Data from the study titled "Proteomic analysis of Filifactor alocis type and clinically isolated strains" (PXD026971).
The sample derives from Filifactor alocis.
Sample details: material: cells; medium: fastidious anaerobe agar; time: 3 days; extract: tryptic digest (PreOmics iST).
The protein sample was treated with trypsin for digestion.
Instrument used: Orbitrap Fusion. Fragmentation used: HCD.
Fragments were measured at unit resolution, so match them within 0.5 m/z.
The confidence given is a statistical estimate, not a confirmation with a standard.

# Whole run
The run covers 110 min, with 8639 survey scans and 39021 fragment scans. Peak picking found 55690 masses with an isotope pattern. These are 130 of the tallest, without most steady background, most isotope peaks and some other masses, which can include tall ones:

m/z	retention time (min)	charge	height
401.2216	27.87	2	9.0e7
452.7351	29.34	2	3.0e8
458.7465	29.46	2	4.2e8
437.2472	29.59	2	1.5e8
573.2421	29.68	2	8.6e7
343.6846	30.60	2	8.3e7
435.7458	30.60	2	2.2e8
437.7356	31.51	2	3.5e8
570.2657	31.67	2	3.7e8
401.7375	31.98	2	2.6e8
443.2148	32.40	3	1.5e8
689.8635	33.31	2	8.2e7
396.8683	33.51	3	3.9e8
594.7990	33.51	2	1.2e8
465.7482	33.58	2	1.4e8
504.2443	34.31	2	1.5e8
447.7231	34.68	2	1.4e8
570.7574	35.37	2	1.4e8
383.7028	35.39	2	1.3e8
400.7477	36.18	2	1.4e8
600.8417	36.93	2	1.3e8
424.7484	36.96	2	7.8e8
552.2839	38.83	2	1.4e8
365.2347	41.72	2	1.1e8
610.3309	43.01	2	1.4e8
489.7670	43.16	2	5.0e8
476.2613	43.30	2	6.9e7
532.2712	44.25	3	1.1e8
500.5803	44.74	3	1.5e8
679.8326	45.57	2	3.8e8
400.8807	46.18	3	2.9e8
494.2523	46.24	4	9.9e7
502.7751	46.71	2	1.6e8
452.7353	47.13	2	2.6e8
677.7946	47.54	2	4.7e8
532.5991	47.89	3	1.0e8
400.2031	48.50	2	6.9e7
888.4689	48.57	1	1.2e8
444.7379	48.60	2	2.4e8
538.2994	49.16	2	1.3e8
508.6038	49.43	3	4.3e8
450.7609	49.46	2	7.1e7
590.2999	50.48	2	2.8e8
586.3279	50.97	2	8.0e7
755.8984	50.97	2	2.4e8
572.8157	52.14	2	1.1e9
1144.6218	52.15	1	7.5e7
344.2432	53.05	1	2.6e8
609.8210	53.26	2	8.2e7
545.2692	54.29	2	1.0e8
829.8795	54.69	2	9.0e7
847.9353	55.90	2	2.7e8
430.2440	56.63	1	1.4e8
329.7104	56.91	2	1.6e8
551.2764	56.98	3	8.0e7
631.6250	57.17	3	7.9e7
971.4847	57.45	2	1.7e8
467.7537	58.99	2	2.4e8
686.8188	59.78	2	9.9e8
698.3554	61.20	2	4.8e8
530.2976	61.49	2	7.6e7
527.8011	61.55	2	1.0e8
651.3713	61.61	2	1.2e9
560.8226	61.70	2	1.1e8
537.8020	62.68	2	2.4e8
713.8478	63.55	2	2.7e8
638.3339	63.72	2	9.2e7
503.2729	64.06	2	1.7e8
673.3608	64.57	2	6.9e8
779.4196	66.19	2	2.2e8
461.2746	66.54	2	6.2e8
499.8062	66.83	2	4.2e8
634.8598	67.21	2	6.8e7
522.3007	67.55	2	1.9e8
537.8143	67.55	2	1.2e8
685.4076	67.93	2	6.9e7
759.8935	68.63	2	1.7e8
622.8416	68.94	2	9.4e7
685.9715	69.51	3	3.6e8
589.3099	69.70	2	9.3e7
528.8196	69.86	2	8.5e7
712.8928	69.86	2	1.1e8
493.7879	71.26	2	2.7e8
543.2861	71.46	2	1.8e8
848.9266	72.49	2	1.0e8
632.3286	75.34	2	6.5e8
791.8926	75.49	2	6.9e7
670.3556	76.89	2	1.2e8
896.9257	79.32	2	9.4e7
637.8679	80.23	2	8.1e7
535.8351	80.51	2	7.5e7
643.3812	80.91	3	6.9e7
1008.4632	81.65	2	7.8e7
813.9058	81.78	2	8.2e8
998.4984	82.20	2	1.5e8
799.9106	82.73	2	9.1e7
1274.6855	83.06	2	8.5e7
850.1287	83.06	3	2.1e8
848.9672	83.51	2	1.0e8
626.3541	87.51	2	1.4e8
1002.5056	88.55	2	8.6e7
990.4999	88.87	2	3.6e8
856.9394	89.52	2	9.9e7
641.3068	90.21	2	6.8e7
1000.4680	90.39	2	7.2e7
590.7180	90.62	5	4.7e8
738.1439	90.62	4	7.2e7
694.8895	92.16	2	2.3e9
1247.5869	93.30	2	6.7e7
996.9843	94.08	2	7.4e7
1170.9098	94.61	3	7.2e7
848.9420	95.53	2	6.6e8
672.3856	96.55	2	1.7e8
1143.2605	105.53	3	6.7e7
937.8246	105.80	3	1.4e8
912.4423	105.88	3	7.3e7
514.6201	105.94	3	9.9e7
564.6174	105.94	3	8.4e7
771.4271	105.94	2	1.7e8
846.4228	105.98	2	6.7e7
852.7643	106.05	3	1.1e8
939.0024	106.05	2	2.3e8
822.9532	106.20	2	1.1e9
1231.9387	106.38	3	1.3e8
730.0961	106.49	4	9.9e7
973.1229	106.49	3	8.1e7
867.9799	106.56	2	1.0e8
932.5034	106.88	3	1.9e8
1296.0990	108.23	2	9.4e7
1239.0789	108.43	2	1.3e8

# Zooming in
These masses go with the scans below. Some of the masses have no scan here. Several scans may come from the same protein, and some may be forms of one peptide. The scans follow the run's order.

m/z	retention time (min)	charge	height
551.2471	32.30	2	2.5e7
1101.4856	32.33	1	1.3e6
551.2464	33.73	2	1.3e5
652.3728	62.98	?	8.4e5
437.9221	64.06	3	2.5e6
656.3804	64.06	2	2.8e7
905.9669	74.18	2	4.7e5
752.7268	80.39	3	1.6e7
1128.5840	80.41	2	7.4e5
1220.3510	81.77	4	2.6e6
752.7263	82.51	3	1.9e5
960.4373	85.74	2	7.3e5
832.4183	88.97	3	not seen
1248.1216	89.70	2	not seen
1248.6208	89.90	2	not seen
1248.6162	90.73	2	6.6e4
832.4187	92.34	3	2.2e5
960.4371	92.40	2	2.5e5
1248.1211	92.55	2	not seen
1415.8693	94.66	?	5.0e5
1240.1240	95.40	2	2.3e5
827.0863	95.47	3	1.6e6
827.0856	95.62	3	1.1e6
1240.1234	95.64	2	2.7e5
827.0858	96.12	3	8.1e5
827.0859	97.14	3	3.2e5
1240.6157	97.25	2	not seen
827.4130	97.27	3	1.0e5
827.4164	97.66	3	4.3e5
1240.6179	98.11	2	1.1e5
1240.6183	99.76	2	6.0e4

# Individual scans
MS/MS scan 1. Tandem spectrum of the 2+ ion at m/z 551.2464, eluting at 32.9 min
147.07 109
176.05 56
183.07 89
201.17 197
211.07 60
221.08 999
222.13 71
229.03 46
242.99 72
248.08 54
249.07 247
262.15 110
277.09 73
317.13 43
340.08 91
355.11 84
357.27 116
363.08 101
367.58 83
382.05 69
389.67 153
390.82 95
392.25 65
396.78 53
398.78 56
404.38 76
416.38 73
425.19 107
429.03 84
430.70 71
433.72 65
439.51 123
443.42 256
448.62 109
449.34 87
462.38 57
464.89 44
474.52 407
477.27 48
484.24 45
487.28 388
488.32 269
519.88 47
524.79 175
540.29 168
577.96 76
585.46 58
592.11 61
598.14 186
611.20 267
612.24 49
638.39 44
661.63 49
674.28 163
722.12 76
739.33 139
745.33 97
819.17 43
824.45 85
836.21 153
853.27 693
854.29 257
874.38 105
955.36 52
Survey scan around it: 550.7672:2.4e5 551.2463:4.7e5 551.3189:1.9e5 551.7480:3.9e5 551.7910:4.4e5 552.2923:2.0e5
First choice: TFNQADYDK [near certain, 99%]
Source protein: Basic membrane protein (HMPREF0389_01008, D6GQN3)
Fragment matches: y1 +K at 147.07, y2 +D at 262.15, y3 +Y at 425.19, y4 +D at 540.29, y5 +A at 611.20, y6 +Q at 739.33, y7 +N at 853.27, b2 +TF at 249.07, b3 +N at 363.08, b8 at 955.36, a2 at 221.08, y5 M+1 at 612.24, y7 M+1 at 854.29

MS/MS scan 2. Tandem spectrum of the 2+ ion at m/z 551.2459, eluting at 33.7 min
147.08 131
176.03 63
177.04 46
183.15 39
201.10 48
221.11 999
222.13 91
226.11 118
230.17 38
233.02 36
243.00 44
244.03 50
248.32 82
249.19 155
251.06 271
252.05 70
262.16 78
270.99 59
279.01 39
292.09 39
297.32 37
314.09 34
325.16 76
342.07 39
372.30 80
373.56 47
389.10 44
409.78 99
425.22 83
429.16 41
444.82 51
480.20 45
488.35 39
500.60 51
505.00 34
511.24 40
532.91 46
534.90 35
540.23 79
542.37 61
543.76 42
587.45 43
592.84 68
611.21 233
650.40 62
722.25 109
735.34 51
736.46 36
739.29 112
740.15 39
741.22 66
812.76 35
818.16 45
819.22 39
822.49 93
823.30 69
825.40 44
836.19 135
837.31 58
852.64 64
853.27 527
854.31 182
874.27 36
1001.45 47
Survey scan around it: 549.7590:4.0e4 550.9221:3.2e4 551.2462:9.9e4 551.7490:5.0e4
The same precursor as scan 1. Recurring here: scan 1's b2, y1, y2, y3, y4, y5, y6 and y7.
First choice: TFNQADYDK [near certain, 99%]
Source protein: Basic membrane protein (HMPREF0389_01008, D6GQN3)
Fragment matches: y1 +K at 147.08, y2 +D at 262.16, y3 +Y at 425.22, y4 +D at 540.23, y5 +A at 611.21, y6 +Q at 739.29, y7 +N at 853.27, b2 +TF at 249.19, y2-H2O at 244.03, y6-NH3 at 722.25, a2 at 221.11, y6 M+1 at 740.15, y7 M+1 at 854.31

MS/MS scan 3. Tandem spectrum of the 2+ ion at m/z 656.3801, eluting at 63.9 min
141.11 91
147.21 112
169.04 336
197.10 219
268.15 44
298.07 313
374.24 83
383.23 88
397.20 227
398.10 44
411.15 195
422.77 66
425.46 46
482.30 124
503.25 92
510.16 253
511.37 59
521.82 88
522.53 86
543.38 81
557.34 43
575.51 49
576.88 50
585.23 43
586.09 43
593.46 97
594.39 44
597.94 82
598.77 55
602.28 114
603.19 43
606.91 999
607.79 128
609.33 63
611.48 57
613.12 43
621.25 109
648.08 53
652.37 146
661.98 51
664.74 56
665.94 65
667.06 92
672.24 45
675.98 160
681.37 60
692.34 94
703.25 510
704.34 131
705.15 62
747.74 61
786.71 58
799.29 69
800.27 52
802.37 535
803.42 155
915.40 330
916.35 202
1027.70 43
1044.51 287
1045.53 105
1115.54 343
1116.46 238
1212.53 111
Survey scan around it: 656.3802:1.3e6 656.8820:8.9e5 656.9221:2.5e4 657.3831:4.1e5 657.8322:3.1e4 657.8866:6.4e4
First choice: VPAEIVTVENIK [near certain, 99%]
Source protein: Basic membrane protein (HMPREF0389_01008, D6GQN3)
Fragment matches: y1 +K at 147.21, y3 +NI at 374.24, y4 +E at 503.25, y5 +V at 602.28, y6 +T at 703.25, y7 +V at 802.37, y8 +I at 915.40, y9 +E at 1044.51, y10 +A at 1115.54, y11 +P at 1212.53, y11 2+ at 606.91, b2 +VP at 197.10, b3 +A at 268.15, b4 +E at 397.20, b5 +I at 510.16, b6 +V at 609.33, y5-NH3 at 585.23, y11-H2O 2+ at 597.94, b7-H2O at 692.34, a2 at 169.04, a5 at 482.30, b4 M+1 at 398.10, y5 M+1 at 603.19, y6 M+1 at 704.34, y7 M+1 at 803.42, y8 M+1 at 916.35, y9 M+1 at 1045.53, y10 M+1 at 1116.46

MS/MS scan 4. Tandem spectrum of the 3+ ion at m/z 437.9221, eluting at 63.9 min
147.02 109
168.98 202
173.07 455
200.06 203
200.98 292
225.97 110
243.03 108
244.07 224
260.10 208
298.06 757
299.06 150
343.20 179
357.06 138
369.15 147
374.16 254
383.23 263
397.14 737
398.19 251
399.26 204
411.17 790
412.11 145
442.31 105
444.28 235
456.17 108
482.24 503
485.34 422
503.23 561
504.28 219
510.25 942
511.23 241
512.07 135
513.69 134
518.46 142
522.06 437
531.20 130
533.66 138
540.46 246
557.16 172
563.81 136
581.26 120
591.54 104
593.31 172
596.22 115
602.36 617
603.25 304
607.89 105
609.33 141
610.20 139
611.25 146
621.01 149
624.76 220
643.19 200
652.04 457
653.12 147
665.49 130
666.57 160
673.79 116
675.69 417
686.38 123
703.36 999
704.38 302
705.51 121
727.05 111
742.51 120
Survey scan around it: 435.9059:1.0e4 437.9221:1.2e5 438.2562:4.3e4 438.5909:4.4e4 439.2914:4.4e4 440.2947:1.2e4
Same neutral mass as scan 3, in a different charge state and at about the same time. The peaks in common include scan 3's b4, b5, b6, y1, y3, y4, y5 and y6.
First choice: VPAEIVTVENIK [near certain, 99%]
Source protein: Basic membrane protein (HMPREF0389_01008, D6GQN3)
Fragment matches: y1 +K at 147.02, y2 +I at 260.10, y3 +N at 374.16, y4 +E at 503.23, y5 +V at 602.36, y6 +T at 703.36, b4 at 397.14, b5 +I at 510.25, b6 +V at 609.33, a4 at 369.15, b4 M+1 at 398.19, y4 M+1 at 504.28, b5 M+1 at 511.23, y5 M+1 at 603.25, y6 M+1 at 704.38

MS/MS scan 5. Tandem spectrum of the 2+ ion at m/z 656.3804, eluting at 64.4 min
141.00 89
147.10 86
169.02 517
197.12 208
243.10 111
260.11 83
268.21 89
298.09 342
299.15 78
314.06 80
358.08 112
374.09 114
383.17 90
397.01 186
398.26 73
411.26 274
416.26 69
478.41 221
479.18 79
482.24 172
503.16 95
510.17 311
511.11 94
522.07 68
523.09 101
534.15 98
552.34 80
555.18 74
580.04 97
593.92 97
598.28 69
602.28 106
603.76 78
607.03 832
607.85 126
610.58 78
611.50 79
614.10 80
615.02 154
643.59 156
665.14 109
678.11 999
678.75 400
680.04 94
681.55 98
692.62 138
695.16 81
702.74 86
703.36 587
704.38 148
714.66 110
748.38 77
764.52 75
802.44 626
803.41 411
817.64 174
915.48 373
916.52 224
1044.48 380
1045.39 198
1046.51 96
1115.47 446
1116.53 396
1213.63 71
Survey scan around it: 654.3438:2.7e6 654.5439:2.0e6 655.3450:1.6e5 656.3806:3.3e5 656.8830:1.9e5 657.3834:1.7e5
The same precursor as scan 3 and at about the same time. Shared peaks include scan 3's y4, y5, y6, y7, y8, y9, y10 and y11 2+.
First choice: VPAEIVTVENIK [near certain, 99%]
Source protein: Basic membrane protein (HMPREF0389_01008, D6GQN3)
Fragment matches: y1 +K at 147.10, y2 +I at 260.11, y3 +N at 374.09, y4 +E at 503.16, y5 +V at 602.28, y6 +T at 703.36, y7 +V at 802.44, y8 +I at 915.48, y9 +E at 1044.48, y10 +A at 1115.47, y11 2+ +P at 607.03, b2 +VP at 197.12, b3 +A at 268.21, b4 +E at 397.01, b5 +I at 510.17, y2-NH3 at 243.10, a2 at 169.02, a5 at 482.24, b5 M+1 at 511.11, y6 M+1 at 704.38, y7 M+1 at 803.41, y8 M+1 at 916.52, y9 M+1 at 1045.39, y10 M+1 at 1116.53

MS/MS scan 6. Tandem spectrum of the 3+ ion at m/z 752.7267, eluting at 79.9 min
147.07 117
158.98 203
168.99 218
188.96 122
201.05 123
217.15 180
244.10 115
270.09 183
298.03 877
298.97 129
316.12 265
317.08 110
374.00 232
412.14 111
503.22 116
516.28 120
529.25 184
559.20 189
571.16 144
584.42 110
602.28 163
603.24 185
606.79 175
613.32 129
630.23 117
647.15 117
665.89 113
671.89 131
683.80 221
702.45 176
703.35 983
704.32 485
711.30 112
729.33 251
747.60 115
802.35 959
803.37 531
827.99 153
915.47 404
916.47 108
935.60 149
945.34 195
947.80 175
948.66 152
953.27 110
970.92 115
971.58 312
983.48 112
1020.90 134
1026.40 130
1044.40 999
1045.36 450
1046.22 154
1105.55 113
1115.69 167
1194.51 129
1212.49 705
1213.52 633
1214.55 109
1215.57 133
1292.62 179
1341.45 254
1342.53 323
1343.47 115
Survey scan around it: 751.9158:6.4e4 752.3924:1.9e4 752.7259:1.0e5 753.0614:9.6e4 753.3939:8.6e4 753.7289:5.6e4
Compared with scan 5, the neutral mass is about 944.41 Da heavier. The peaks in common include scan 5's y1, y4, y5, y6, y7, y8 and y10. Shifted by that mass: scan 5's b3 to 1212.49 (b12 here), b4 to 1341.45 (b13 here).
First choice: DTVAEDADKVPAEIVTVENIK [near certain, 99%]
Source protein: Basic membrane protein (HMPREF0389_01008, D6GQN3)
Fragment matches: y1 +K at 147.07, y4 +ENI at 503.22, y5 +V at 602.28, y6 +T at 703.35, y7 +V at 802.35, y8 +I at 915.47, y10 +AE at 1115.69, y17 2+ at 935.60, y18 2+ +A at 970.92, y19 2+ +V at 1020.90, b3 +DTV at 316.12, b5 +AE at 516.28, b9 at 945.34, b11 2+ +VP at 571.16, b12 +A at 1212.49, b13 +E at 1341.45, b16 2+ +IVT at 827.99, y13-H2O 2+ at 711.30, b3-H2O at 298.03, b10-H2O at 1026.40, a2 at 188.96, y11 2+ or b12 2+ at 606.79, b10 or y9 at 1044.40, y6 M+1 at 704.32, y7 M+1 at 803.37, y8 M+1 at 916.47, b12 M+1 at 1213.52

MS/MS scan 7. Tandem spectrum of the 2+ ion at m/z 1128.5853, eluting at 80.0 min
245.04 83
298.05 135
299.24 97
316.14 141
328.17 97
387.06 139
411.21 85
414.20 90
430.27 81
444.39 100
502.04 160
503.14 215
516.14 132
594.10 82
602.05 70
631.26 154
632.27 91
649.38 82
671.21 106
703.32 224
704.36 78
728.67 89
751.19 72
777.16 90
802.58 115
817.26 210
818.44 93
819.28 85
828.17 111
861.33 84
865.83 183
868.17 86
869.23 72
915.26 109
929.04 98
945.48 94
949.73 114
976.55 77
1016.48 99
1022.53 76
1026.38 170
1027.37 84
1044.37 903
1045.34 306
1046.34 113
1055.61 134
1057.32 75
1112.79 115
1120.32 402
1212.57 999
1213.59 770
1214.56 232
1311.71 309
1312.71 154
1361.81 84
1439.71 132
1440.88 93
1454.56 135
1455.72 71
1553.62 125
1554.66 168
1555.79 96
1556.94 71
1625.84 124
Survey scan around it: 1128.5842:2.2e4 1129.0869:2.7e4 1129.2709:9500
Same neutral mass as scan 6, in a different charge state and at about the same time. Recurring here: scan 6's b3, b5, y4, y5 and y6.
First choice: DTVAEDADKVPAEIVTVENIK [near certain, 99%]
Source protein: Basic membrane protein (HMPREF0389_01008, D6GQN3)
Fragment matches: y4 at 503.14, y5 +V at 602.05, y6 +T at 703.32, y11 at 1212.57, y12 +V at 1311.71, y13 +K at 1439.71, y14 +D at 1554.66, y15 +A at 1625.84, b3 +DTV at 316.14, b4 +A at 387.06, b5 +E at 516.14, b6 +D at 631.26, b8 +AD at 817.26, b10 +KV at 1044.37, b13 2+ +PAE at 671.21, b14 +I at 1454.56, b15 +V at 1553.62, b20 2+ at 1055.61, b3-H2O at 298.05, b10-H2O at 1026.38, precursor-NH3 2+ at 1120.32, y6 M+1 at 704.36, b8 M+1 at 818.44, b10 M+1 at 1045.34, y11 M+1 at 1213.59, y12 M+1 at 1312.71, y13 M+1 at 1440.88, b14 M+1 at 1455.72, y14 M+1 at 1555.79

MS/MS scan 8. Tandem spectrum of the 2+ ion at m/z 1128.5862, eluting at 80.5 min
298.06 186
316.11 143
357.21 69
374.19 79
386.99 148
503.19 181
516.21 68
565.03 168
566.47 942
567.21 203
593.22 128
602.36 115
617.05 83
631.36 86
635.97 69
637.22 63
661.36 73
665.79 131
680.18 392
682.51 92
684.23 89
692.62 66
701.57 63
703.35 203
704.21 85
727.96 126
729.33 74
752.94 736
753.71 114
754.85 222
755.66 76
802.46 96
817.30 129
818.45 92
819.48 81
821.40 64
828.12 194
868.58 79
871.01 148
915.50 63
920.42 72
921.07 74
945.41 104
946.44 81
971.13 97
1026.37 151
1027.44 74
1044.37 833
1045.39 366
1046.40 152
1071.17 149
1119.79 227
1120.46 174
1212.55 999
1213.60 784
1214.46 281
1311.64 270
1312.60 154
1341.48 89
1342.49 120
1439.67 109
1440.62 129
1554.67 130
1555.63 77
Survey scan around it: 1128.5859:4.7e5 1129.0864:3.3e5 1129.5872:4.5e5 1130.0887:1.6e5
The same neutral mass as scan 6, in a different charge state. Recurring here: scan 6's b9, b13, y4, y5, y6, y7, y8 and y18 2+.
First choice: DTVAEDADKVPAEIVTVENIK [near certain, 99%]
Source protein: Basic membrane protein (HMPREF0389_01008, D6GQN3)
Fragment matches: y3 +NIK at 374.19, y4 +E at 503.19, y5 +V at 602.36, y6 +T at 703.35, y7 +V at 802.46, y8 +I at 915.50, y11 +PAE at 1212.55, y12 +V at 1311.64, y13 +K at 1439.67, y14 +D at 1554.67, y16 2+ +DA at 871.01, y18 2+ +AE at 971.13, y20 2+ +TV at 1071.17, b3 +DTV at 316.11, b4 +A at 386.99, b5 +E at 516.21, b6 +D at 631.36, b8 +AD at 817.30, b9 +K at 945.41, b13 at 1341.48, b14 2+ +I at 727.96, y3-NH3 at 357.21, b3-H2O at 298.06, b7-H2O at 684.23, b10-H2O at 1026.37, b10 or y9 at 1044.37, precursor-H2O 2+ at 1119.79, y6 M+1 at 704.21, y11 M+1 at 1213.60, y12 M+1 at 1312.60, y14 M+1 at 1555.63

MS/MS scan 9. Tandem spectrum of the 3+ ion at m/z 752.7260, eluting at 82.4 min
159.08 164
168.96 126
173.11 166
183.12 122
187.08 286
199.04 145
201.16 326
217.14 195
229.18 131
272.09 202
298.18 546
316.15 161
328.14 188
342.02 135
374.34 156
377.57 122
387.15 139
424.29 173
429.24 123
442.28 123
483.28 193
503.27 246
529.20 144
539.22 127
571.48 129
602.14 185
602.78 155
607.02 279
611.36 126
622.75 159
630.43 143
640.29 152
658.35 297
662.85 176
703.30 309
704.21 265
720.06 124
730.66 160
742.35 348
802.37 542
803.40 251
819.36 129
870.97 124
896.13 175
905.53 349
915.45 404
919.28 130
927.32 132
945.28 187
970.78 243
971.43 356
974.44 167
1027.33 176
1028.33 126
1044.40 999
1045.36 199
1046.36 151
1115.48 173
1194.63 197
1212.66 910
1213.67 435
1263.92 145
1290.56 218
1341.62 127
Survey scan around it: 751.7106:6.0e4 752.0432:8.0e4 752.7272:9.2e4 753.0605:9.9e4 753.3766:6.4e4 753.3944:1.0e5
Same neutral mass as scan 7, at another charge, but 2 min later. Recurring here: that scan's b3, b4, y4, y5, y6 and y11.
First choice: DTVAEDADKVPAEIVTVENIK [near certain, 99%]
Source protein: Basic membrane protein (HMPREF0389_01008, D6GQN3)
Fragment matches: y3 +NIK at 374.34, y4 +E at 503.27, y5 +V at 602.14, y6 +T at 703.30, y7 +V at 802.37, y8 +I at 915.45, y10 +AE at 1115.48, y11 +P at 1212.66, y16 2+ at 870.97, y18 2+ +AE at 971.43, b2 +DT at 217.14, b3 +V at 316.15, b4 +A at 387.15, b9 at 945.28, b11 2+ +VP at 571.48, b13 +AE at 1341.62, b2-H2O at 199.04, b3-H2O at 298.18, b9-H2O at 927.32, y11 2+ or b12 2+ at 607.02, y9 or b10 at 1044.40, y7 M+1 at 803.40, y11 M+1 at 1213.67

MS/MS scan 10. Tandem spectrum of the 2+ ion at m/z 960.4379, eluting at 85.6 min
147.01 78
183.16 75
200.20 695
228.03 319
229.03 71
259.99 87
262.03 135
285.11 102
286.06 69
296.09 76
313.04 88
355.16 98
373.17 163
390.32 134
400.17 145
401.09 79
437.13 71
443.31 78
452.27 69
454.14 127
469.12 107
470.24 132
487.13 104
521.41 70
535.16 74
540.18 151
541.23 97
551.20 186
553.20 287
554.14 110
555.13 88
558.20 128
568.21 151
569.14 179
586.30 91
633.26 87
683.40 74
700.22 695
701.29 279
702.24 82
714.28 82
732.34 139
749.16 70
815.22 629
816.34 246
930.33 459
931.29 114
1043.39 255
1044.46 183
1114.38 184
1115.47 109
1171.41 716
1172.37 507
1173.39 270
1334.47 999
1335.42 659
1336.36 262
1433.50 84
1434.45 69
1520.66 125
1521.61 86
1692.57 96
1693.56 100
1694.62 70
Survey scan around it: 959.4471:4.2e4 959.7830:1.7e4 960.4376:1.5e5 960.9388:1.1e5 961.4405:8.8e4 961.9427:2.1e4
First choice: NLGDSVYGAIDN(+0.98)FYQDK [very likely, 95%]
Source protein: Basic membrane protein (HMPREF0389_01008, D6GQN3)
Fragment matches: y1 +K at 147.01, y2 +D at 262.03, y4 +YQ at 553.20, y5 +F at 700.22, y6 +N(+0.98) at 815.22, y7 +D at 930.33, y8 +I at 1043.39, y9 +A at 1114.38, y10 +G at 1171.41, y11 +Y at 1334.47, y12 +V at 1433.50, y13 +S at 1520.66, y15 +GD at 1692.57, b2 +NL at 228.03, b3 +G at 285.11, b4 +D at 400.17, b5 +S at 487.13, b7 +VY at 749.16, y3-NH3 at 373.17, y4-H2O at 535.16, b5-H2O at 469.12, b6-H2O at 568.21, b6-NH3 at 569.14, b7-NH3 at 732.34, a2 at 200.20, a6 at 558.20, b6 or y10 2+ at 586.30, y4 M+1 at 554.14, y5 M+1 at 701.29, y6 M+1 at 816.34, y7 M+1 at 931.29, y8 M+1 at 1044.46, y9 M+1 at 1115.47, y10 M+1 at 1172.37, y11 M+1 at 1335.42, y12 M+1 at 1434.45, y13 M+1 at 1521.61, y15 M+1 at 1693.56

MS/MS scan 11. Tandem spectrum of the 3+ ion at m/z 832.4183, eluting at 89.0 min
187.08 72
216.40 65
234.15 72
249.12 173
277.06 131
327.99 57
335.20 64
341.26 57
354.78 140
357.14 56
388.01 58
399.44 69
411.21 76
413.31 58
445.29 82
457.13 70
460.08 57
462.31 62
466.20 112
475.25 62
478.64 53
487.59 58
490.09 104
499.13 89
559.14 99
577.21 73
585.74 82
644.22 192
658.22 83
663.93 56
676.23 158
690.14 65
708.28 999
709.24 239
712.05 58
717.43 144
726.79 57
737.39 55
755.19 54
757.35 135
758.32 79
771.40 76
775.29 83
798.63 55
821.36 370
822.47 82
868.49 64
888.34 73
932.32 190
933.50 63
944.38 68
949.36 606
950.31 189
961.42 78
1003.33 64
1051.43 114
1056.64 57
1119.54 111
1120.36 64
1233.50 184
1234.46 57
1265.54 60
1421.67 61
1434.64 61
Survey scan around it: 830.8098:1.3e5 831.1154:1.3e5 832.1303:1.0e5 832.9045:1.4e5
First choice: FEGGVSVVLDASTNGIQLPM(+15.99)ETSK [near certain, 99%]
Source protein: Basic membrane protein (HMPREF0389_01008, D6GQN3)
Fragment matches: y2 +SK at 234.15, y3 +T at 335.20, y6 +PM(+15.99)E at 708.28, y6 2+ at 354.78, y7 +L at 821.36, y7 2+ at 411.21, y8 +Q at 949.36, y8 2+ at 475.25, y10 +GI at 1119.54, y11 +N at 1233.50, y13 +ST at 1421.67, b2 +FE at 277.06, b5 +GGV at 490.09, b6 +S at 577.21, b7 +V at 676.23, b8 +V at 775.29, b9 +L at 888.34, b15 2+ at 717.43, y6-H2O at 690.14, y8-NH3 at 932.32, b6-H2O at 559.14, b7-H2O at 658.22, b8-H2O at 757.35, a2 at 249.12, y6 M+1 at 709.24, b8-H2O M+1 at 758.32, y7 M+1 at 822.47, y8-NH3 M+1 at 933.50, y8 M+1 at 950.31, y10 M+1 at 1120.36, y11 M+1 at 1234.46

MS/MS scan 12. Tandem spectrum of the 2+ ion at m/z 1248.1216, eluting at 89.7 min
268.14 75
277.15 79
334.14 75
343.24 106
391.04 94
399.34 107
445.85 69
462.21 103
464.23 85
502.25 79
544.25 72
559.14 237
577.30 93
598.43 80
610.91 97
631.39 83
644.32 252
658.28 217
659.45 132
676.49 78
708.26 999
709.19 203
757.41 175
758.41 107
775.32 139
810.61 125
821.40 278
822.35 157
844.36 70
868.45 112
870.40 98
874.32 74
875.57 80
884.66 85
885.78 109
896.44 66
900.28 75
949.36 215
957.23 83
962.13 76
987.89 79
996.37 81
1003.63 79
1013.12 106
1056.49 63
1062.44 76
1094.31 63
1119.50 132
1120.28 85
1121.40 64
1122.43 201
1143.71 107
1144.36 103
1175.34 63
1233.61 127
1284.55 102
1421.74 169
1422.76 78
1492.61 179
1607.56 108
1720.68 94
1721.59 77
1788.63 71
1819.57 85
The same neutral mass as scan 11, at another charge. Shared peaks include scan 11's b7, b8, y6, y7, y8, y10, y11 and y13.
First choice: FEGGVSVVLDASTNGIQLPM(+15.99)ETSK [near certain, 99%]
Source protein: Basic membrane protein (HMPREF0389_01008, D6GQN3)
Fragment matches: y4 at 464.23, y6 +PM(+15.99) at 708.26, y7 +L at 821.40, y8 +Q at 949.36, y9 +I at 1062.44, y10 +G at 1119.50, y11 +N at 1233.61, y13 +ST at 1421.74, y14 +A at 1492.61, y15 +D at 1607.56, y16 +L at 1720.68, b2 +FE at 277.15, b3 +G at 334.14, b4 +G at 391.04, b6 +VS at 577.30, b7 +V at 676.49, b8 +V at 775.32, b6-H2O at 559.14, b7-H2O at 658.28, b8-H2O at 757.41, b9-H2O at 870.40, b11-H2O at 1056.49, a5 at 462.21, y6 M+1 at 709.19, b8-H2O M+1 at 758.41, y7 M+1 at 822.35, y13 M+1 at 1422.76, y16 M+1 at 1721.59

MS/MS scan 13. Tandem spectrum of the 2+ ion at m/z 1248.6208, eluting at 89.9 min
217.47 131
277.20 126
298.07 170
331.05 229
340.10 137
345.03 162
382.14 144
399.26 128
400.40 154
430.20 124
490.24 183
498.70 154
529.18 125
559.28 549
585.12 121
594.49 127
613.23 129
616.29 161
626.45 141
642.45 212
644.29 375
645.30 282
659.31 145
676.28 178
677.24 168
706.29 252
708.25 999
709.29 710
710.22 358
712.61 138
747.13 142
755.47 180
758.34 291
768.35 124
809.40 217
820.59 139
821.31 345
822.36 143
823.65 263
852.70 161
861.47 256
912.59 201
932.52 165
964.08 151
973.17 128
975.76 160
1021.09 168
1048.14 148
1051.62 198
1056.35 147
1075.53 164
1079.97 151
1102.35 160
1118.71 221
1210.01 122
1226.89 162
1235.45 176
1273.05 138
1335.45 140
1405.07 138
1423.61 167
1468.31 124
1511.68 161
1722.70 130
First choice: FEGGVSVVLDASTNGIQLPM(+15.99)ETSK as its M+1 isotope [toss-up, 45%]; or FEGGVSVVLDASTN(+0.98)GIQLPM(+15.99)ETSK [long shot, 15%]; or other [toss-up, 40%]
Source protein: Basic membrane protein (HMPREF0389_01008, D6GQN3), if the peptide is right
Fragment matches under the best match: y6 at 708.25, y7 +L at 821.31, b2 +FE at 277.20, b5 +GGV at 490.24, b7 +SV at 676.28, b6-H2O at 559.28, b11-H2O at 1056.35, y14 2+ or a8 at 747.13, y7 M+1 at 822.36

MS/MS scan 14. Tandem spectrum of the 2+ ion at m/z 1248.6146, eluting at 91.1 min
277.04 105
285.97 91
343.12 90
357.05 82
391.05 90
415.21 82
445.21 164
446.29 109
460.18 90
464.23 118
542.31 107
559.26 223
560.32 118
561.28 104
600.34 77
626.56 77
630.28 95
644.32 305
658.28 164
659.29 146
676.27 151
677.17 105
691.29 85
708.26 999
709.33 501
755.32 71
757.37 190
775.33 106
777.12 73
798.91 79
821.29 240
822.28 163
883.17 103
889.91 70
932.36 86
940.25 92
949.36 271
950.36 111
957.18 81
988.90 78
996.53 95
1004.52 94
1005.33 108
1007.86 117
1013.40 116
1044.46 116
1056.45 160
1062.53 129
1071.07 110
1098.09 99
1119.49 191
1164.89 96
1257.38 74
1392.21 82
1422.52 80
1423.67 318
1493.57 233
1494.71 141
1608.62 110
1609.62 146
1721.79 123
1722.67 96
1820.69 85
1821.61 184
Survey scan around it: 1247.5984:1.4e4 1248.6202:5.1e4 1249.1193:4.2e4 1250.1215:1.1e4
Relative to scan 11, this peptide measures about 0.98 Da heavier. Recurring here: scan 11's b2, b7, b8, y6, y7, y8 and y10.
First choice: FEGGVSVVLDASTN(+0.98)GIQLPM(+15.99)ETSK [very likely, 95%]
Source protein: Basic membrane protein (HMPREF0389_01008, D6GQN3)
Fragment matches: y4 at 464.23, y6 +PM(+15.99) at 708.26, y7 +L at 821.29, y8 +Q at 949.36, y9 +I at 1062.53, y10 +G at 1119.49, y13 +STN(+0.98) at 1422.52, y14 +A at 1493.57, y15 +D at 1608.62, y16 +L at 1721.79, y17 +V at 1820.69, b2 +FE at 277.04, b4 +GG at 391.05, b7 +VSV at 676.27, b8 +V at 775.33, y6-NH3 at 691.29, y8-NH3 at 932.36, b6-H2O at 559.26, b7-H2O at 658.28, b8-H2O at 757.37, b11-H2O at 1056.45, y9-H2O or y20-H2O 2+ at 1044.46, y6 M+1 at 709.33, y7 M+1 at 822.28, y8 M+1 at 950.36, y14 M+1 at 1494.71, y16 M+1 at 1722.67

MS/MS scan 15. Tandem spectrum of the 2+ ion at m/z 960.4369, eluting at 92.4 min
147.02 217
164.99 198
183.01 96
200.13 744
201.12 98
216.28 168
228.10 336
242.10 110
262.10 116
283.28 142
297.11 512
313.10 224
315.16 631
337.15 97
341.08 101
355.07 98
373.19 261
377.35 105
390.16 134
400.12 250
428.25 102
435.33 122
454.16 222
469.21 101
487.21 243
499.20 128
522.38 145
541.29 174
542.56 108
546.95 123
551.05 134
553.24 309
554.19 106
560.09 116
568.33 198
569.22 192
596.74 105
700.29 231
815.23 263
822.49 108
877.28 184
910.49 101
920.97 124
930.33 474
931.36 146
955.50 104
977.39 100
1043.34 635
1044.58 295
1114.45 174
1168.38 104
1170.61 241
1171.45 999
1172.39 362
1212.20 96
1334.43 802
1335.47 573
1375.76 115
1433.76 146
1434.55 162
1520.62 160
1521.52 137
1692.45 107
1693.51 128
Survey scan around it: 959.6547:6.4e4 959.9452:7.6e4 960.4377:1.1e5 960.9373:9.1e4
The same precursor as scan 10, but 7 min later. Shared peaks include scan 10's y5, y6, y7, y8, y9, y10, y11 and y13.
First choice: NLGDSVYGAIDN(+0.98)FYQDK [near certain, 99%]
Source protein: Basic membrane protein (HMPREF0389_01008, D6GQN3)
Fragment matches: y1 +K at 147.02, y2 +D at 262.10, y3 +Q at 390.16, y4 +Y at 553.24, y5 +F at 700.29, y6 +N(+0.98) at 815.23, y7 +D at 930.33, y8 +I at 1043.34, y8 2+ at 522.38, y9 +A at 1114.45, y10 +G at 1171.45, y11 +Y at 1334.43, y13 +SV at 1520.62, b2 +NL at 228.10, b4 +GD at 400.12, b5 +S at 487.21, b9 at 877.28, y3-NH3 at 373.19, b5-H2O at 469.21, b6-H2O at 568.33, a2 at 200.13, y4 M+1 at 554.19, y7 M+1 at 931.36, y10 M+1 at 1172.39, y11 M+1 at 1335.47, y13 M+1 at 1521.52

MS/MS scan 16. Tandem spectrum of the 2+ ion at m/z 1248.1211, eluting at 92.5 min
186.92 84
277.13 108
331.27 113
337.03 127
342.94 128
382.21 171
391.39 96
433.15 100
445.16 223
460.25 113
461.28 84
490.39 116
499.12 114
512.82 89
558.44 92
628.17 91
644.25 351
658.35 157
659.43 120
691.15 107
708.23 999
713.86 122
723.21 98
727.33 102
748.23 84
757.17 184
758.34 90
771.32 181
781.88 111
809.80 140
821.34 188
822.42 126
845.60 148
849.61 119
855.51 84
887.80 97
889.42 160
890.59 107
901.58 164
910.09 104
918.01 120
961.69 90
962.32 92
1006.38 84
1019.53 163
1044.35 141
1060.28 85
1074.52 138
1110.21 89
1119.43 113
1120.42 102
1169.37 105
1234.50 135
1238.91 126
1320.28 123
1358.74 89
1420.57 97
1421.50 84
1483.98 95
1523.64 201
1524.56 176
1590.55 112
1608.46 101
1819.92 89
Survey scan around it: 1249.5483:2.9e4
The same precursor as scan 12, but 3 min later. Shared peaks include that scan's b2, y6, y7 and y10.
First choice: FEGGVSVVLDASTNGIQLPM(+15.99)ETSK [very likely, 90%]
Source protein: Basic membrane protein (HMPREF0389_01008, D6GQN3)
Fragment matches: y6 at 708.23, y7 +L at 821.34, y10 +GIQ at 1119.43, y17 at 1819.92, y22 2+ at 1110.21, b2 +FE at 277.13, b5 +GGV at 490.39, b11 at 1074.52, y6-NH3 at 691.15, b7-H2O at 658.35, b8-H2O at 757.17, b14-H2O at 1358.74, precursor-H2O 2+ at 1238.91, b8-H2O M+1 at 758.34, y7 M+1 at 822.42, y10 M+1 at 1120.42

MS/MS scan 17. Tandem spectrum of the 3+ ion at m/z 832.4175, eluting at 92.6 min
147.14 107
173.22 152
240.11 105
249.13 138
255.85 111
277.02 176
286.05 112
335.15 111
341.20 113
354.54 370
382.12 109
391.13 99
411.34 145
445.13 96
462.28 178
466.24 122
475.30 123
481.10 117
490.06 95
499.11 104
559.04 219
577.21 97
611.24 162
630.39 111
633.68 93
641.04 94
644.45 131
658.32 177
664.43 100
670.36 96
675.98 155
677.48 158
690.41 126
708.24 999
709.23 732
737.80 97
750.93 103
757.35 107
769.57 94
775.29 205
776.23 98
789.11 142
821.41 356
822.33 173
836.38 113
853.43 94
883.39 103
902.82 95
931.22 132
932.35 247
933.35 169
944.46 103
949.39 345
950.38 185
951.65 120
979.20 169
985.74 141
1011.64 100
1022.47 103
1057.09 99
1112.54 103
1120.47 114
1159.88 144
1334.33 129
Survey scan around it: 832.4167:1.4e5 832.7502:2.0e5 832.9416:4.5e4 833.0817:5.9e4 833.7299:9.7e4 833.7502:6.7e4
The same neutral mass as scan 12, at another charge, but 3 min later. The peaks in common include that scan's b2, b4, b6, b8, y6, y7 and y8.
First choice: FEGGVSVVLDASTNGIQLPM(+15.99)ETSK [near certain, 99%]
Source protein: Basic membrane protein (HMPREF0389_01008, D6GQN3)
Fragment matches: y1 +K at 147.14, y3 +TS at 335.15, y5 +M(+15.99)E at 611.24, y6 +P at 708.24, y6 2+ at 354.54, y7 +L at 821.41, y7 2+ at 411.34, y8 +Q at 949.39, y8 2+ at 475.30, b2 +FE at 277.02, b4 +GG at 391.13, b5 +V at 490.06, b6 +S at 577.21, b8 +VV at 775.29, y8-NH3 at 932.35, b8-H2O at 757.35, a2 at 249.13, b8 M+1 at 776.23, y7 M+1 at 822.33, y8-NH3 M+1 at 933.35, y8 M+1 at 950.38

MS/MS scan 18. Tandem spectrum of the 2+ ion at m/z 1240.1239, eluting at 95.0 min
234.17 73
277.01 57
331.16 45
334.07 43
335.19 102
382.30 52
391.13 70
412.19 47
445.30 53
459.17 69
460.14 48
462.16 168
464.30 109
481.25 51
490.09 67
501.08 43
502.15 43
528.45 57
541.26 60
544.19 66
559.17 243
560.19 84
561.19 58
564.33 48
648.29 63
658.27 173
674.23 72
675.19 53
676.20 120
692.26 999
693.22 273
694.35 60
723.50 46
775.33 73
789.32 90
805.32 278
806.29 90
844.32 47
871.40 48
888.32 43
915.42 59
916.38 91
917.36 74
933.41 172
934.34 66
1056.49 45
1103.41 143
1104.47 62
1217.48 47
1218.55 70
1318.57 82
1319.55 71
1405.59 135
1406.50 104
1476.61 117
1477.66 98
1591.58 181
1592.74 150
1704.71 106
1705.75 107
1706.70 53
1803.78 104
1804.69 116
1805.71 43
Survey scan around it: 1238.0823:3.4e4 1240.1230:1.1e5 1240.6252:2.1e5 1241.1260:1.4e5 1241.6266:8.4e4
Compared with scan 16, the neutral mass is about 15.99 Da lighter. Shared peaks include that scan's b2 and b5. Shifted by that mass: that scan's y6 to 692.26, y7 to 805.32, y10 to 1103.41, y17 to 1803.78.
First choice: FEGGVSVVLDASTNGIQLPMETSK [near certain, 99%]
Source protein: Basic membrane protein (HMPREF0389_01008, D6GQN3)
Fragment matches: y2 +SK at 234.17, y3 +T at 335.19, y4 +E at 464.30, y6 +PM at 692.26, y7 +L at 805.32, y8 +Q at 933.41, y10 +GI at 1103.41, y11 +N at 1217.48, y12 +T at 1318.57, y13 +S at 1405.59, y14 +A at 1476.61, y15 +D at 1591.58, y16 +L at 1704.71, y17 +V at 1803.78, b2 +FE at 277.01, b3 +G at 334.07, b4 +G at 391.13, b5 +V at 490.09, b7 +SV at 676.20, b8 +V at 775.33, b9 +L at 888.32, y6-H2O at 674.23, y8-H2O at 915.42, y8-NH3 at 916.38, b6-H2O at 559.17, b7-H2O at 658.27, b11-H2O at 1056.49, a5 at 462.16, a7 at 648.29, b6-H2O M+1 at 560.19, y6 M+1 at 693.22, y7 M+1 at 806.29, y8 M+1 at 934.34, y10 M+1 at 1104.47, y12 M+1 at 1319.55, y13 M+1 at 1406.50, y14 M+1 at 1477.66, y15 M+1 at 1592.74, y16 M+1 at 1705.75, y17 M+1 at 1804.69

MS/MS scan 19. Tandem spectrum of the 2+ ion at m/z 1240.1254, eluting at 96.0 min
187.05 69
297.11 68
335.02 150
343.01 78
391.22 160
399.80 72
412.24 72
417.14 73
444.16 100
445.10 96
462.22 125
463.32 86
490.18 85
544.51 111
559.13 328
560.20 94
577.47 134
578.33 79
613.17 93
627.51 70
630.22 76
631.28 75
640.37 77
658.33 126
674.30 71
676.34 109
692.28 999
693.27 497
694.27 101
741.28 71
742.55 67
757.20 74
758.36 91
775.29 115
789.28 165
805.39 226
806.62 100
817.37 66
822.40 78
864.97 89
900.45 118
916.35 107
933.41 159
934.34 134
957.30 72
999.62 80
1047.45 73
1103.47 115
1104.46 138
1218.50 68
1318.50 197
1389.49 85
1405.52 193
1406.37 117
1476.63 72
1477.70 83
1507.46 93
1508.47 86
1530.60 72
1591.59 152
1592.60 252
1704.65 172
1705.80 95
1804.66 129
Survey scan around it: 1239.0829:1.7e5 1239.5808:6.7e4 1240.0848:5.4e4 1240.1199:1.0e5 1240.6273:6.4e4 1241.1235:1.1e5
Same precursor as scan 18. Shared peaks include scan 18's y7, y8, y10, y12, y13, y14, y15 and y16.
First choice: FEGGVSVVLDASTNGIQLPMETSK [near certain, 99%]
Source protein: Basic membrane protein (HMPREF0389_01008, D6GQN3)
Fragment matches: y3 +TSK at 335.02, y6 +PME at 692.28, y7 +L at 805.39, y8 +Q at 933.41, y10 +GI at 1103.47, y12 +TN at 1318.50, y13 +S at 1405.52, y14 +A at 1476.63, y15 +D at 1591.59, y16 +L at 1704.65, b4 at 391.22, b5 +V at 490.18, b7 +SV at 676.34, b8 +V at 775.29, y6-H2O at 674.30, y8-NH3 at 916.35, b6-H2O at 559.13, b7-H2O at 658.33, b8-H2O at 757.20, a5 at 462.22, b6-H2O M+1 at 560.20, y6 M+1 at 693.27, y13 M+1 at 1406.37, y16 M+1 at 1705.80

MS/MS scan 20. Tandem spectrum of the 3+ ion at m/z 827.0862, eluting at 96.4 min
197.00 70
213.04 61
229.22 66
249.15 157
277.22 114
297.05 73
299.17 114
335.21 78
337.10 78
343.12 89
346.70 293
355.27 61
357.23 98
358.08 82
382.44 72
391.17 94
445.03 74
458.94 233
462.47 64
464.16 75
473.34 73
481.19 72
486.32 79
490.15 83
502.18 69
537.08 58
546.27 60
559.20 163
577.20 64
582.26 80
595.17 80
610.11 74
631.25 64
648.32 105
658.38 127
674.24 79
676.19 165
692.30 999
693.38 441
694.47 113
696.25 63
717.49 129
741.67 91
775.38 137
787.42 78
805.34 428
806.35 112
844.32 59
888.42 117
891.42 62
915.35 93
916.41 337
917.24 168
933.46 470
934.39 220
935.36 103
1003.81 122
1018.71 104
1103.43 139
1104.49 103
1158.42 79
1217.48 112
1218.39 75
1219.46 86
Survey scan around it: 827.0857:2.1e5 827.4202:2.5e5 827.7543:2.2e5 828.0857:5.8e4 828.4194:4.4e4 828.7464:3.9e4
The same neutral mass as scan 19, at another charge and at about the same time. The peaks in common include that scan's b5, b7, b8, y3, y6, y7, y8 and y10.
First choice: FEGGVSVVLDASTNGIQLPMETSK [near certain, 99%]
Source protein: Basic membrane protein (HMPREF0389_01008, D6GQN3)
Fragment matches: y3 +TSK at 335.21, y4 +E at 464.16, y5 +M at 595.17, y6 +P at 692.30, y6 2+ at 346.70, y7 +L at 805.34, y8 +Q at 933.46, y10 +GI at 1103.43, y11 +N at 1217.48, b2 +FE at 277.22, b4 +GG at 391.17, b5 +V at 490.15, b7 +SV at 676.19, b8 +V at 775.38, b9 +L at 888.42, b15 2+ at 717.49, y6-H2O at 674.24, y8-H2O at 915.35, y8-NH3 at 916.41, b6-H2O at 559.20, b7-H2O at 658.38, a2 at 249.15, a7 at 648.32, y6 M+1 at 693.38, y7 M+1 at 806.35, y8-NH3 M+1 at 917.24, y8 M+1 at 934.39, y10 M+1 at 1104.49, y11 M+1 at 1218.39

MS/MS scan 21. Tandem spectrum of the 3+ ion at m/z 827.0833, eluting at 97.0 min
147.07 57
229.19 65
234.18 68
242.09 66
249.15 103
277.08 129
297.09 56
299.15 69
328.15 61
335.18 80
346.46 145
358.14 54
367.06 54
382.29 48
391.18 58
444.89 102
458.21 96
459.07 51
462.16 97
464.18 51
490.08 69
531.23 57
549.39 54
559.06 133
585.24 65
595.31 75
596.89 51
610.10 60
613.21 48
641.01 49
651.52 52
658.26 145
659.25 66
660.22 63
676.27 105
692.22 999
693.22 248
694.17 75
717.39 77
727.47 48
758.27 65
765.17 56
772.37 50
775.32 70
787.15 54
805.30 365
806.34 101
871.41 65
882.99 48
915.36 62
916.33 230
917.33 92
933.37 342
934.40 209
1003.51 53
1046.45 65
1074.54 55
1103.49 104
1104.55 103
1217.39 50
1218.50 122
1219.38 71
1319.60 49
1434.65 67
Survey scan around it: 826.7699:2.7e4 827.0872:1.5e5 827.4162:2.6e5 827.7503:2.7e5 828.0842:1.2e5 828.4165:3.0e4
Same neutral mass as scan 18, in a different charge state, but 2 min later. Shared peaks include that scan's b8, y2, y3, y4, y6, y7, y8 and y10.
First choice: FEGGVSVVLDASTNGIQLPMETSK [near certain, 99%]
Source protein: Basic membrane protein (HMPREF0389_01008, D6GQN3)
Fragment matches: y1 +K at 147.07, y2 +S at 234.18, y3 +T at 335.18, y4 +E at 464.18, y5 +M at 595.31, y6 +P at 692.22, y6 2+ at 346.46, y7 +L at 805.30, y8 +Q at 933.37, y9 +I at 1046.45, y10 +G at 1103.49, b2 +FE at 277.08, b4 +GG at 391.18, b5 +V at 490.08, b7 +SV at 676.27, b8 +V at 775.32, b9 2+ +L at 444.89, b10 +D at 1003.51, b11 +A at 1074.54, b15 2+ at 717.39, y8-H2O at 915.36, y8-NH3 at 916.33, b7-H2O at 658.26, a2 at 249.15, a5 at 462.16, b7-H2O M+1 at 659.25, y6 M+1 at 693.22, y7 M+1 at 806.34, y8-NH3 M+1 at 917.33, y8 M+1 at 934.40

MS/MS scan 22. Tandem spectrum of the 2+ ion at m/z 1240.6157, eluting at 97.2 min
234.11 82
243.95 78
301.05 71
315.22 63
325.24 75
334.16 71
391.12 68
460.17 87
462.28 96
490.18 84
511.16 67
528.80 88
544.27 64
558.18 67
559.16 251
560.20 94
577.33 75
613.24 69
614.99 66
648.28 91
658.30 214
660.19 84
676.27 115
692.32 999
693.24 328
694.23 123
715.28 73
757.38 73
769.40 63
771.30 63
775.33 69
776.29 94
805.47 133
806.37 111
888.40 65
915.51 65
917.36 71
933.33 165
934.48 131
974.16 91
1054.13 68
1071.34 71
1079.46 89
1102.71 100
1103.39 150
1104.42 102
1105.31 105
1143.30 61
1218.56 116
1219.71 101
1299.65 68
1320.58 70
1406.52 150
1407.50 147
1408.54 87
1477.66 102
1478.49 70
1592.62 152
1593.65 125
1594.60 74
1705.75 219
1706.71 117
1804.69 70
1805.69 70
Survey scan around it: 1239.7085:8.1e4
Against scan 20, this peptide measures about 0.98 Da heavier. Shared peaks include scan 20's b5, b7, b8, b9, y6, y7, y8 and y10.
First choice: FEGGVSVVLDASTN(+0.98)GIQLPMETSK [very likely, 90%]
Source protein: Basic membrane protein (HMPREF0389_01008, D6GQN3)
Fragment matches: y2 +SK at 234.11, y6 at 692.32, y7 +L at 805.47, y8 +Q at 933.33, y10 +GI at 1103.39, y11 +N(+0.98) at 1218.56, y12 2+ +T at 660.19, y13 +S at 1406.52, y14 +A at 1477.66, y15 +D at 1592.62, y16 +L at 1705.75, y17 +V at 1804.69, y22 2+ at 1102.71, b3 +FEG at 334.16, b4 +G at 391.12, b5 +V at 490.18, b7 +SV at 676.27, b8 +V at 775.33, b9 +L at 888.40, y8-H2O at 915.51, b6-H2O at 559.16, b7-H2O at 658.30, b8-H2O at 757.38, a5 at 462.28, a7 at 648.28, b6-H2O M+1 at 560.20, y6 M+1 at 693.24, y10 M+1 at 1104.42, y11 M+1 at 1219.71, y13 M+1 at 1407.50, y14 M+1 at 1478.49, y15 M+1 at 1593.65, y16 M+1 at 1706.71, y17 M+1 at 1805.69

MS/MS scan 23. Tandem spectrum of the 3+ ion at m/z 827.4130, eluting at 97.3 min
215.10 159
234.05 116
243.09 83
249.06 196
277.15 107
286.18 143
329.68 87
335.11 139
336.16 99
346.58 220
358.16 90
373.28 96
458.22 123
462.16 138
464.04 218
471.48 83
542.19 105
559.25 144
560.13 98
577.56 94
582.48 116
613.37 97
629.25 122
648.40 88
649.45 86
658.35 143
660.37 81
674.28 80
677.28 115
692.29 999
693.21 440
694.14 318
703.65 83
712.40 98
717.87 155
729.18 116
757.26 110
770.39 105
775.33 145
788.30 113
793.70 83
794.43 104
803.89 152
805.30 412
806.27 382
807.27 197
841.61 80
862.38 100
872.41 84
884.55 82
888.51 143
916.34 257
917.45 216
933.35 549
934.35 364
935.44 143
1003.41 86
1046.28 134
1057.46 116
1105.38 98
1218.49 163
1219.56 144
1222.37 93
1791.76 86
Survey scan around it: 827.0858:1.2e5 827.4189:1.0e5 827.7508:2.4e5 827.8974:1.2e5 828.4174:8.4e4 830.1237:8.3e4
The same neutral mass as scan 22, at another charge and at about the same time. Recurring here: that scan's b8, b9, y2, y6, y7, y8, y11 and y12 2+.
First choice: FEGGVSVVLDASTN(+0.98)GIQLPMETSK [near certain, 98%]
Source protein: Basic membrane protein (HMPREF0389_01008, D6GQN3)
Fragment matches: y2 +SK at 234.05, y3 +T at 335.11, y4 +E at 464.04, y6 +PM at 692.29, y6 2+ at 346.58, y7 +L at 805.30, y8 +Q at 933.35, y11 +N(+0.98)GI at 1218.49, y12 2+ +T at 660.37, y13 2+ +S at 703.65, b2 +FE at 277.15, b8 at 775.33, b9 +L at 888.51, b10 +D at 1003.41, b15 2+ at 717.87, y6-H2O at 674.28, y8-NH3 at 916.34, b6-H2O at 559.25, b8-H2O at 757.26, a2 at 249.06, a5 at 462.16, y6 M+1 at 693.21, y8 M+1 at 934.35, y11 M+1 at 1219.56

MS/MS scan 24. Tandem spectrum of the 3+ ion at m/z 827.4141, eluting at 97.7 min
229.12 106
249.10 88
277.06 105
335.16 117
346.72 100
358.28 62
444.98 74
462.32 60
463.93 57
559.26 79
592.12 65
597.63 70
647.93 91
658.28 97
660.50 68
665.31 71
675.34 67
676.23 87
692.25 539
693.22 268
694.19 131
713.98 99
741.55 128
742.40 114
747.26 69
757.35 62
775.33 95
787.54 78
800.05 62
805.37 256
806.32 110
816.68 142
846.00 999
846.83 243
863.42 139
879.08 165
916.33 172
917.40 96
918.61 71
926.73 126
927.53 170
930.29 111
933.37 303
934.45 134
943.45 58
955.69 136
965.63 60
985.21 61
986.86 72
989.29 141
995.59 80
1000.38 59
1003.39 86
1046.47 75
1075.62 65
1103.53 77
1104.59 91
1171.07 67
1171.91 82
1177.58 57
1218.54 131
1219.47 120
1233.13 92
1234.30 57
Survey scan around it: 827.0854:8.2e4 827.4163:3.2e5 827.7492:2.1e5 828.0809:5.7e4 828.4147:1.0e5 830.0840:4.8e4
The same precursor as scan 23 and at about the same time. Recurring here: that scan's b10, y3, y6, y6 2+, y7, y8, y11 and y12 2+.
First choice: FEGGVSVVLDASTN(+0.98)GIQLPMETSK [very likely, 90%]
Source protein: Basic membrane protein (HMPREF0389_01008, D6GQN3)
Fragment matches: y3 +TSK at 335.16, y6 +PME at 692.25, y6 2+ at 346.72, y7 +L at 805.37, y8 +Q at 933.37, y9 +I at 1046.47, y10 +G at 1103.53, y11 +N(+0.98) at 1218.54, y12 2+ +T at 660.50, b2 +FE at 277.06, b7 at 676.23, b8 +V at 775.33, b10 +LD at 1003.39, y6-NH3 at 675.34, y8-NH3 at 916.33, b6-H2O at 559.26, b7-H2O at 658.28, b8-H2O at 757.35, a2 at 249.10, y6 M+1 at 693.22, y7 M+1 at 806.32, y8-NH3 M+1 at 917.40, y8 M+1 at 934.45, y11 M+1 at 1219.47

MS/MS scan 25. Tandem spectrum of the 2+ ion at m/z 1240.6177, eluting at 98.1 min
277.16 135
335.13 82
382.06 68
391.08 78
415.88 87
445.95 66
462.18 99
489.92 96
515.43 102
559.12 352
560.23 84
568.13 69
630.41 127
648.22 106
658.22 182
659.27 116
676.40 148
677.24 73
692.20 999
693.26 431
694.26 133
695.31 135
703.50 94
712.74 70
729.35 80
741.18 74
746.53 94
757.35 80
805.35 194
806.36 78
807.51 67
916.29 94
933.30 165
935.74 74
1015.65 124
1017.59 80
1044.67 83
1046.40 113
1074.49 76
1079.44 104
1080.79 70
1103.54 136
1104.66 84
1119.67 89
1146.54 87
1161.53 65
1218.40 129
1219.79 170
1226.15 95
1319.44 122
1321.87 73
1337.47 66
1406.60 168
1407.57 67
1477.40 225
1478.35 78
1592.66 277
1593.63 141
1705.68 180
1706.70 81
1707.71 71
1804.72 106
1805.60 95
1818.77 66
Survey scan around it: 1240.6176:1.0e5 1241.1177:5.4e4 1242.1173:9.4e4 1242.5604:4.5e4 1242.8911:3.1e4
Same neutral mass as scan 24, at another charge and at about the same time. Recurring here: scan 24's b7, y3, y6, y7, y8, y9, y10 and y11.
First choice: FEGGVSVVLDASTN(+0.98)GIQLPMETSK [near certain, 98%]
Source protein: Basic membrane protein (HMPREF0389_01008, D6GQN3)
Fragment matches: y3 +TSK at 335.13, y6 +PME at 692.20, y7 +L at 805.35, y8 +Q at 933.30, y9 +I at 1046.40, y10 +G at 1103.54, y11 +N(+0.98) at 1218.40, y12 +T at 1319.44, y13 +S at 1406.60, y14 +A at 1477.40, y15 +D at 1592.66, y16 +L at 1705.68, y17 +V at 1804.72, b2 +FE at 277.16, b4 +GG at 391.08, b5 +V at 489.92, b7 +SV at 676.40, b11 at 1074.49, b12 +S at 1161.53, y4-H2O at 445.95, y8-NH3 at 916.29, b6-H2O at 559.12, b7-H2O at 658.22, b8-H2O at 757.35, a5 at 462.18, a7 at 648.22, b6-H2O M+1 at 560.23, b7 M+1 at 677.24, y6 M+1 at 693.26, y7 M+1 at 806.36, y10 M+1 at 1104.66, y13 M+1 at 1407.57, y14 M+1 at 1478.35, y15 M+1 at 1593.63, y16 M+1 at 1706.70, y17 M+1 at 1805.60

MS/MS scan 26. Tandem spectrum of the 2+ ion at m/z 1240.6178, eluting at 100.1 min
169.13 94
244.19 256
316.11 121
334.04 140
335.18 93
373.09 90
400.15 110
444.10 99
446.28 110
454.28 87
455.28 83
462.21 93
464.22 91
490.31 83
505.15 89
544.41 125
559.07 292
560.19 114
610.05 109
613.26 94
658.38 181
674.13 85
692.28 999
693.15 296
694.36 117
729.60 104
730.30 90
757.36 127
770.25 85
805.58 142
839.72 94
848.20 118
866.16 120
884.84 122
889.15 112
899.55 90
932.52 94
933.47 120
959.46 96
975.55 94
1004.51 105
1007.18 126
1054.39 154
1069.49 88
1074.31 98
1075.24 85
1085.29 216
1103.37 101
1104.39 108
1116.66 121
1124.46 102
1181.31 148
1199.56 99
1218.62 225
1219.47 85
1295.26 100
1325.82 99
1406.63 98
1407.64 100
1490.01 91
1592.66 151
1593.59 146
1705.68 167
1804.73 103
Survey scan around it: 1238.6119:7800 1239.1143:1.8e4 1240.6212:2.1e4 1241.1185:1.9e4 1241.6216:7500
The same precursor as scan 25, but 2 min later. Recurring here: scan 25's y7, y8, y10, y11, y13, y15, y16 and y17.
First choice: FEGGVSVVLDASTN(+0.98)GIQLPMETSK [near certain, 98%]
Source protein: Basic membrane protein (HMPREF0389_01008, D6GQN3)
Fragment matches: y4 at 464.22, y6 +PM at 692.28, y7 +L at 805.58, y8 +Q at 933.47, y10 +GI at 1103.37, y11 +N(+0.98) at 1218.62, y13 +ST at 1406.63, y15 +DA at 1592.66, y16 +L at 1705.68, y17 +V at 1804.73, b3 +FEG at 334.04, b5 +GV at 490.31, y4-H2O at 446.28, b3-H2O at 316.11, b4-H2O at 373.09, b6-H2O at 559.07, b7-H2O at 658.38, b8-H2O at 757.36, a5 at 462.21, a10 at 975.55, b11 or y21 2+ at 1074.31, b6-H2O M+1 at 560.19, y6 M+1 at 693.15, y11 M+1 at 1219.47, y13 M+1 at 1407.64, y15 M+1 at 1593.59

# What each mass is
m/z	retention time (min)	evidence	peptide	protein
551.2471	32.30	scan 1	TFNQADYDK	Basic membrane protein (D6GQN3)
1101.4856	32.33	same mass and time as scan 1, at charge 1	TFNQADYDK	Basic membrane protein (D6GQN3)
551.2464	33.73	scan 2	TFNQADYDK	Basic membrane protein (D6GQN3)
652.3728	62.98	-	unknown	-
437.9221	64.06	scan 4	VPAEIVTVENIK	Basic membrane protein (D6GQN3)
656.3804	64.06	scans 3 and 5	VPAEIVTVENIK	Basic membrane protein (D6GQN3)
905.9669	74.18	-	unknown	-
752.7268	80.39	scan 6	DTVAEDADKVPAEIVTVENIK	Basic membrane protein (D6GQN3)
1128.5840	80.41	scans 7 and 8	DTVAEDADKVPAEIVTVENIK	Basic membrane protein (D6GQN3)
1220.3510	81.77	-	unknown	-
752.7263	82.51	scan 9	DTVAEDADKVPAEIVTVENIK	Basic membrane protein (D6GQN3)
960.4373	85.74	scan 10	NLGDSVYGAIDN(+0.98)FYQDK	Basic membrane protein (D6GQN3)
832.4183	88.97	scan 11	FEGGVSVVLDASTNGIQLPM(+15.99)ETSK	Basic membrane protein (D6GQN3)
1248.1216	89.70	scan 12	FEGGVSVVLDASTNGIQLPM(+15.99)ETSK	Basic membrane protein (D6GQN3)
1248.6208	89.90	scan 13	FEGGVSVVLDASTNGIQLPM(+15.99)ETSK as its M+1 isotope (only a guess)	Basic membrane protein (D6GQN3), if the peptide is right
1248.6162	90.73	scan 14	FEGGVSVVLDASTN(+0.98)GIQLPM(+15.99)ETSK	Basic membrane protein (D6GQN3)
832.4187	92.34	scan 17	FEGGVSVVLDASTNGIQLPM(+15.99)ETSK	Basic membrane protein (D6GQN3)
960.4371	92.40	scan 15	NLGDSVYGAIDN(+0.98)FYQDK	Basic membrane protein (D6GQN3)
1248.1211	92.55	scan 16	FEGGVSVVLDASTNGIQLPM(+15.99)ETSK	Basic membrane protein (D6GQN3)
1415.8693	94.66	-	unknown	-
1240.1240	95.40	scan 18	FEGGVSVVLDASTNGIQLPMETSK	Basic membrane protein (D6GQN3)
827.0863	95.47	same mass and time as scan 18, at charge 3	FEGGVSVVLDASTNGIQLPMETSK	Basic membrane protein (D6GQN3)
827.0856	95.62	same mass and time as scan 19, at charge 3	FEGGVSVVLDASTNGIQLPMETSK	Basic membrane protein (D6GQN3)
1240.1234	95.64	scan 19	FEGGVSVVLDASTNGIQLPMETSK	Basic membrane protein (D6GQN3)
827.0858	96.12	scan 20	FEGGVSVVLDASTNGIQLPMETSK	Basic membrane protein (D6GQN3)
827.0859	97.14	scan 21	FEGGVSVVLDASTNGIQLPMETSK	Basic membrane protein (D6GQN3)
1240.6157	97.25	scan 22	FEGGVSVVLDASTN(+0.98)GIQLPMETSK	Basic membrane protein (D6GQN3)
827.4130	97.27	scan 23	FEGGVSVVLDASTN(+0.98)GIQLPMETSK	Basic membrane protein (D6GQN3)
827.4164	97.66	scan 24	FEGGVSVVLDASTN(+0.98)GIQLPMETSK	Basic membrane protein (D6GQN3)
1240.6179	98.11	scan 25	FEGGVSVVLDASTN(+0.98)GIQLPMETSK	Basic membrane protein (D6GQN3)
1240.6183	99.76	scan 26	FEGGVSVVLDASTN(+0.98)GIQLPMETSK	Basic membrane protein (D6GQN3)

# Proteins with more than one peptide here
- Scans 1, 2, 3, 4, 5, 6, 7, 8, 9, 10, 11, 12, 14, 15, 16, 17, 18, 19, 20, 21, 22, 23, 24, 25 and 26: 5 peptides of Basic membrane protein (HMPREF0389_01008, D6GQN3). These scans cover residues 284-324, 327-335 and 350-370 of its 370 residues. Scan 13 may belong here too.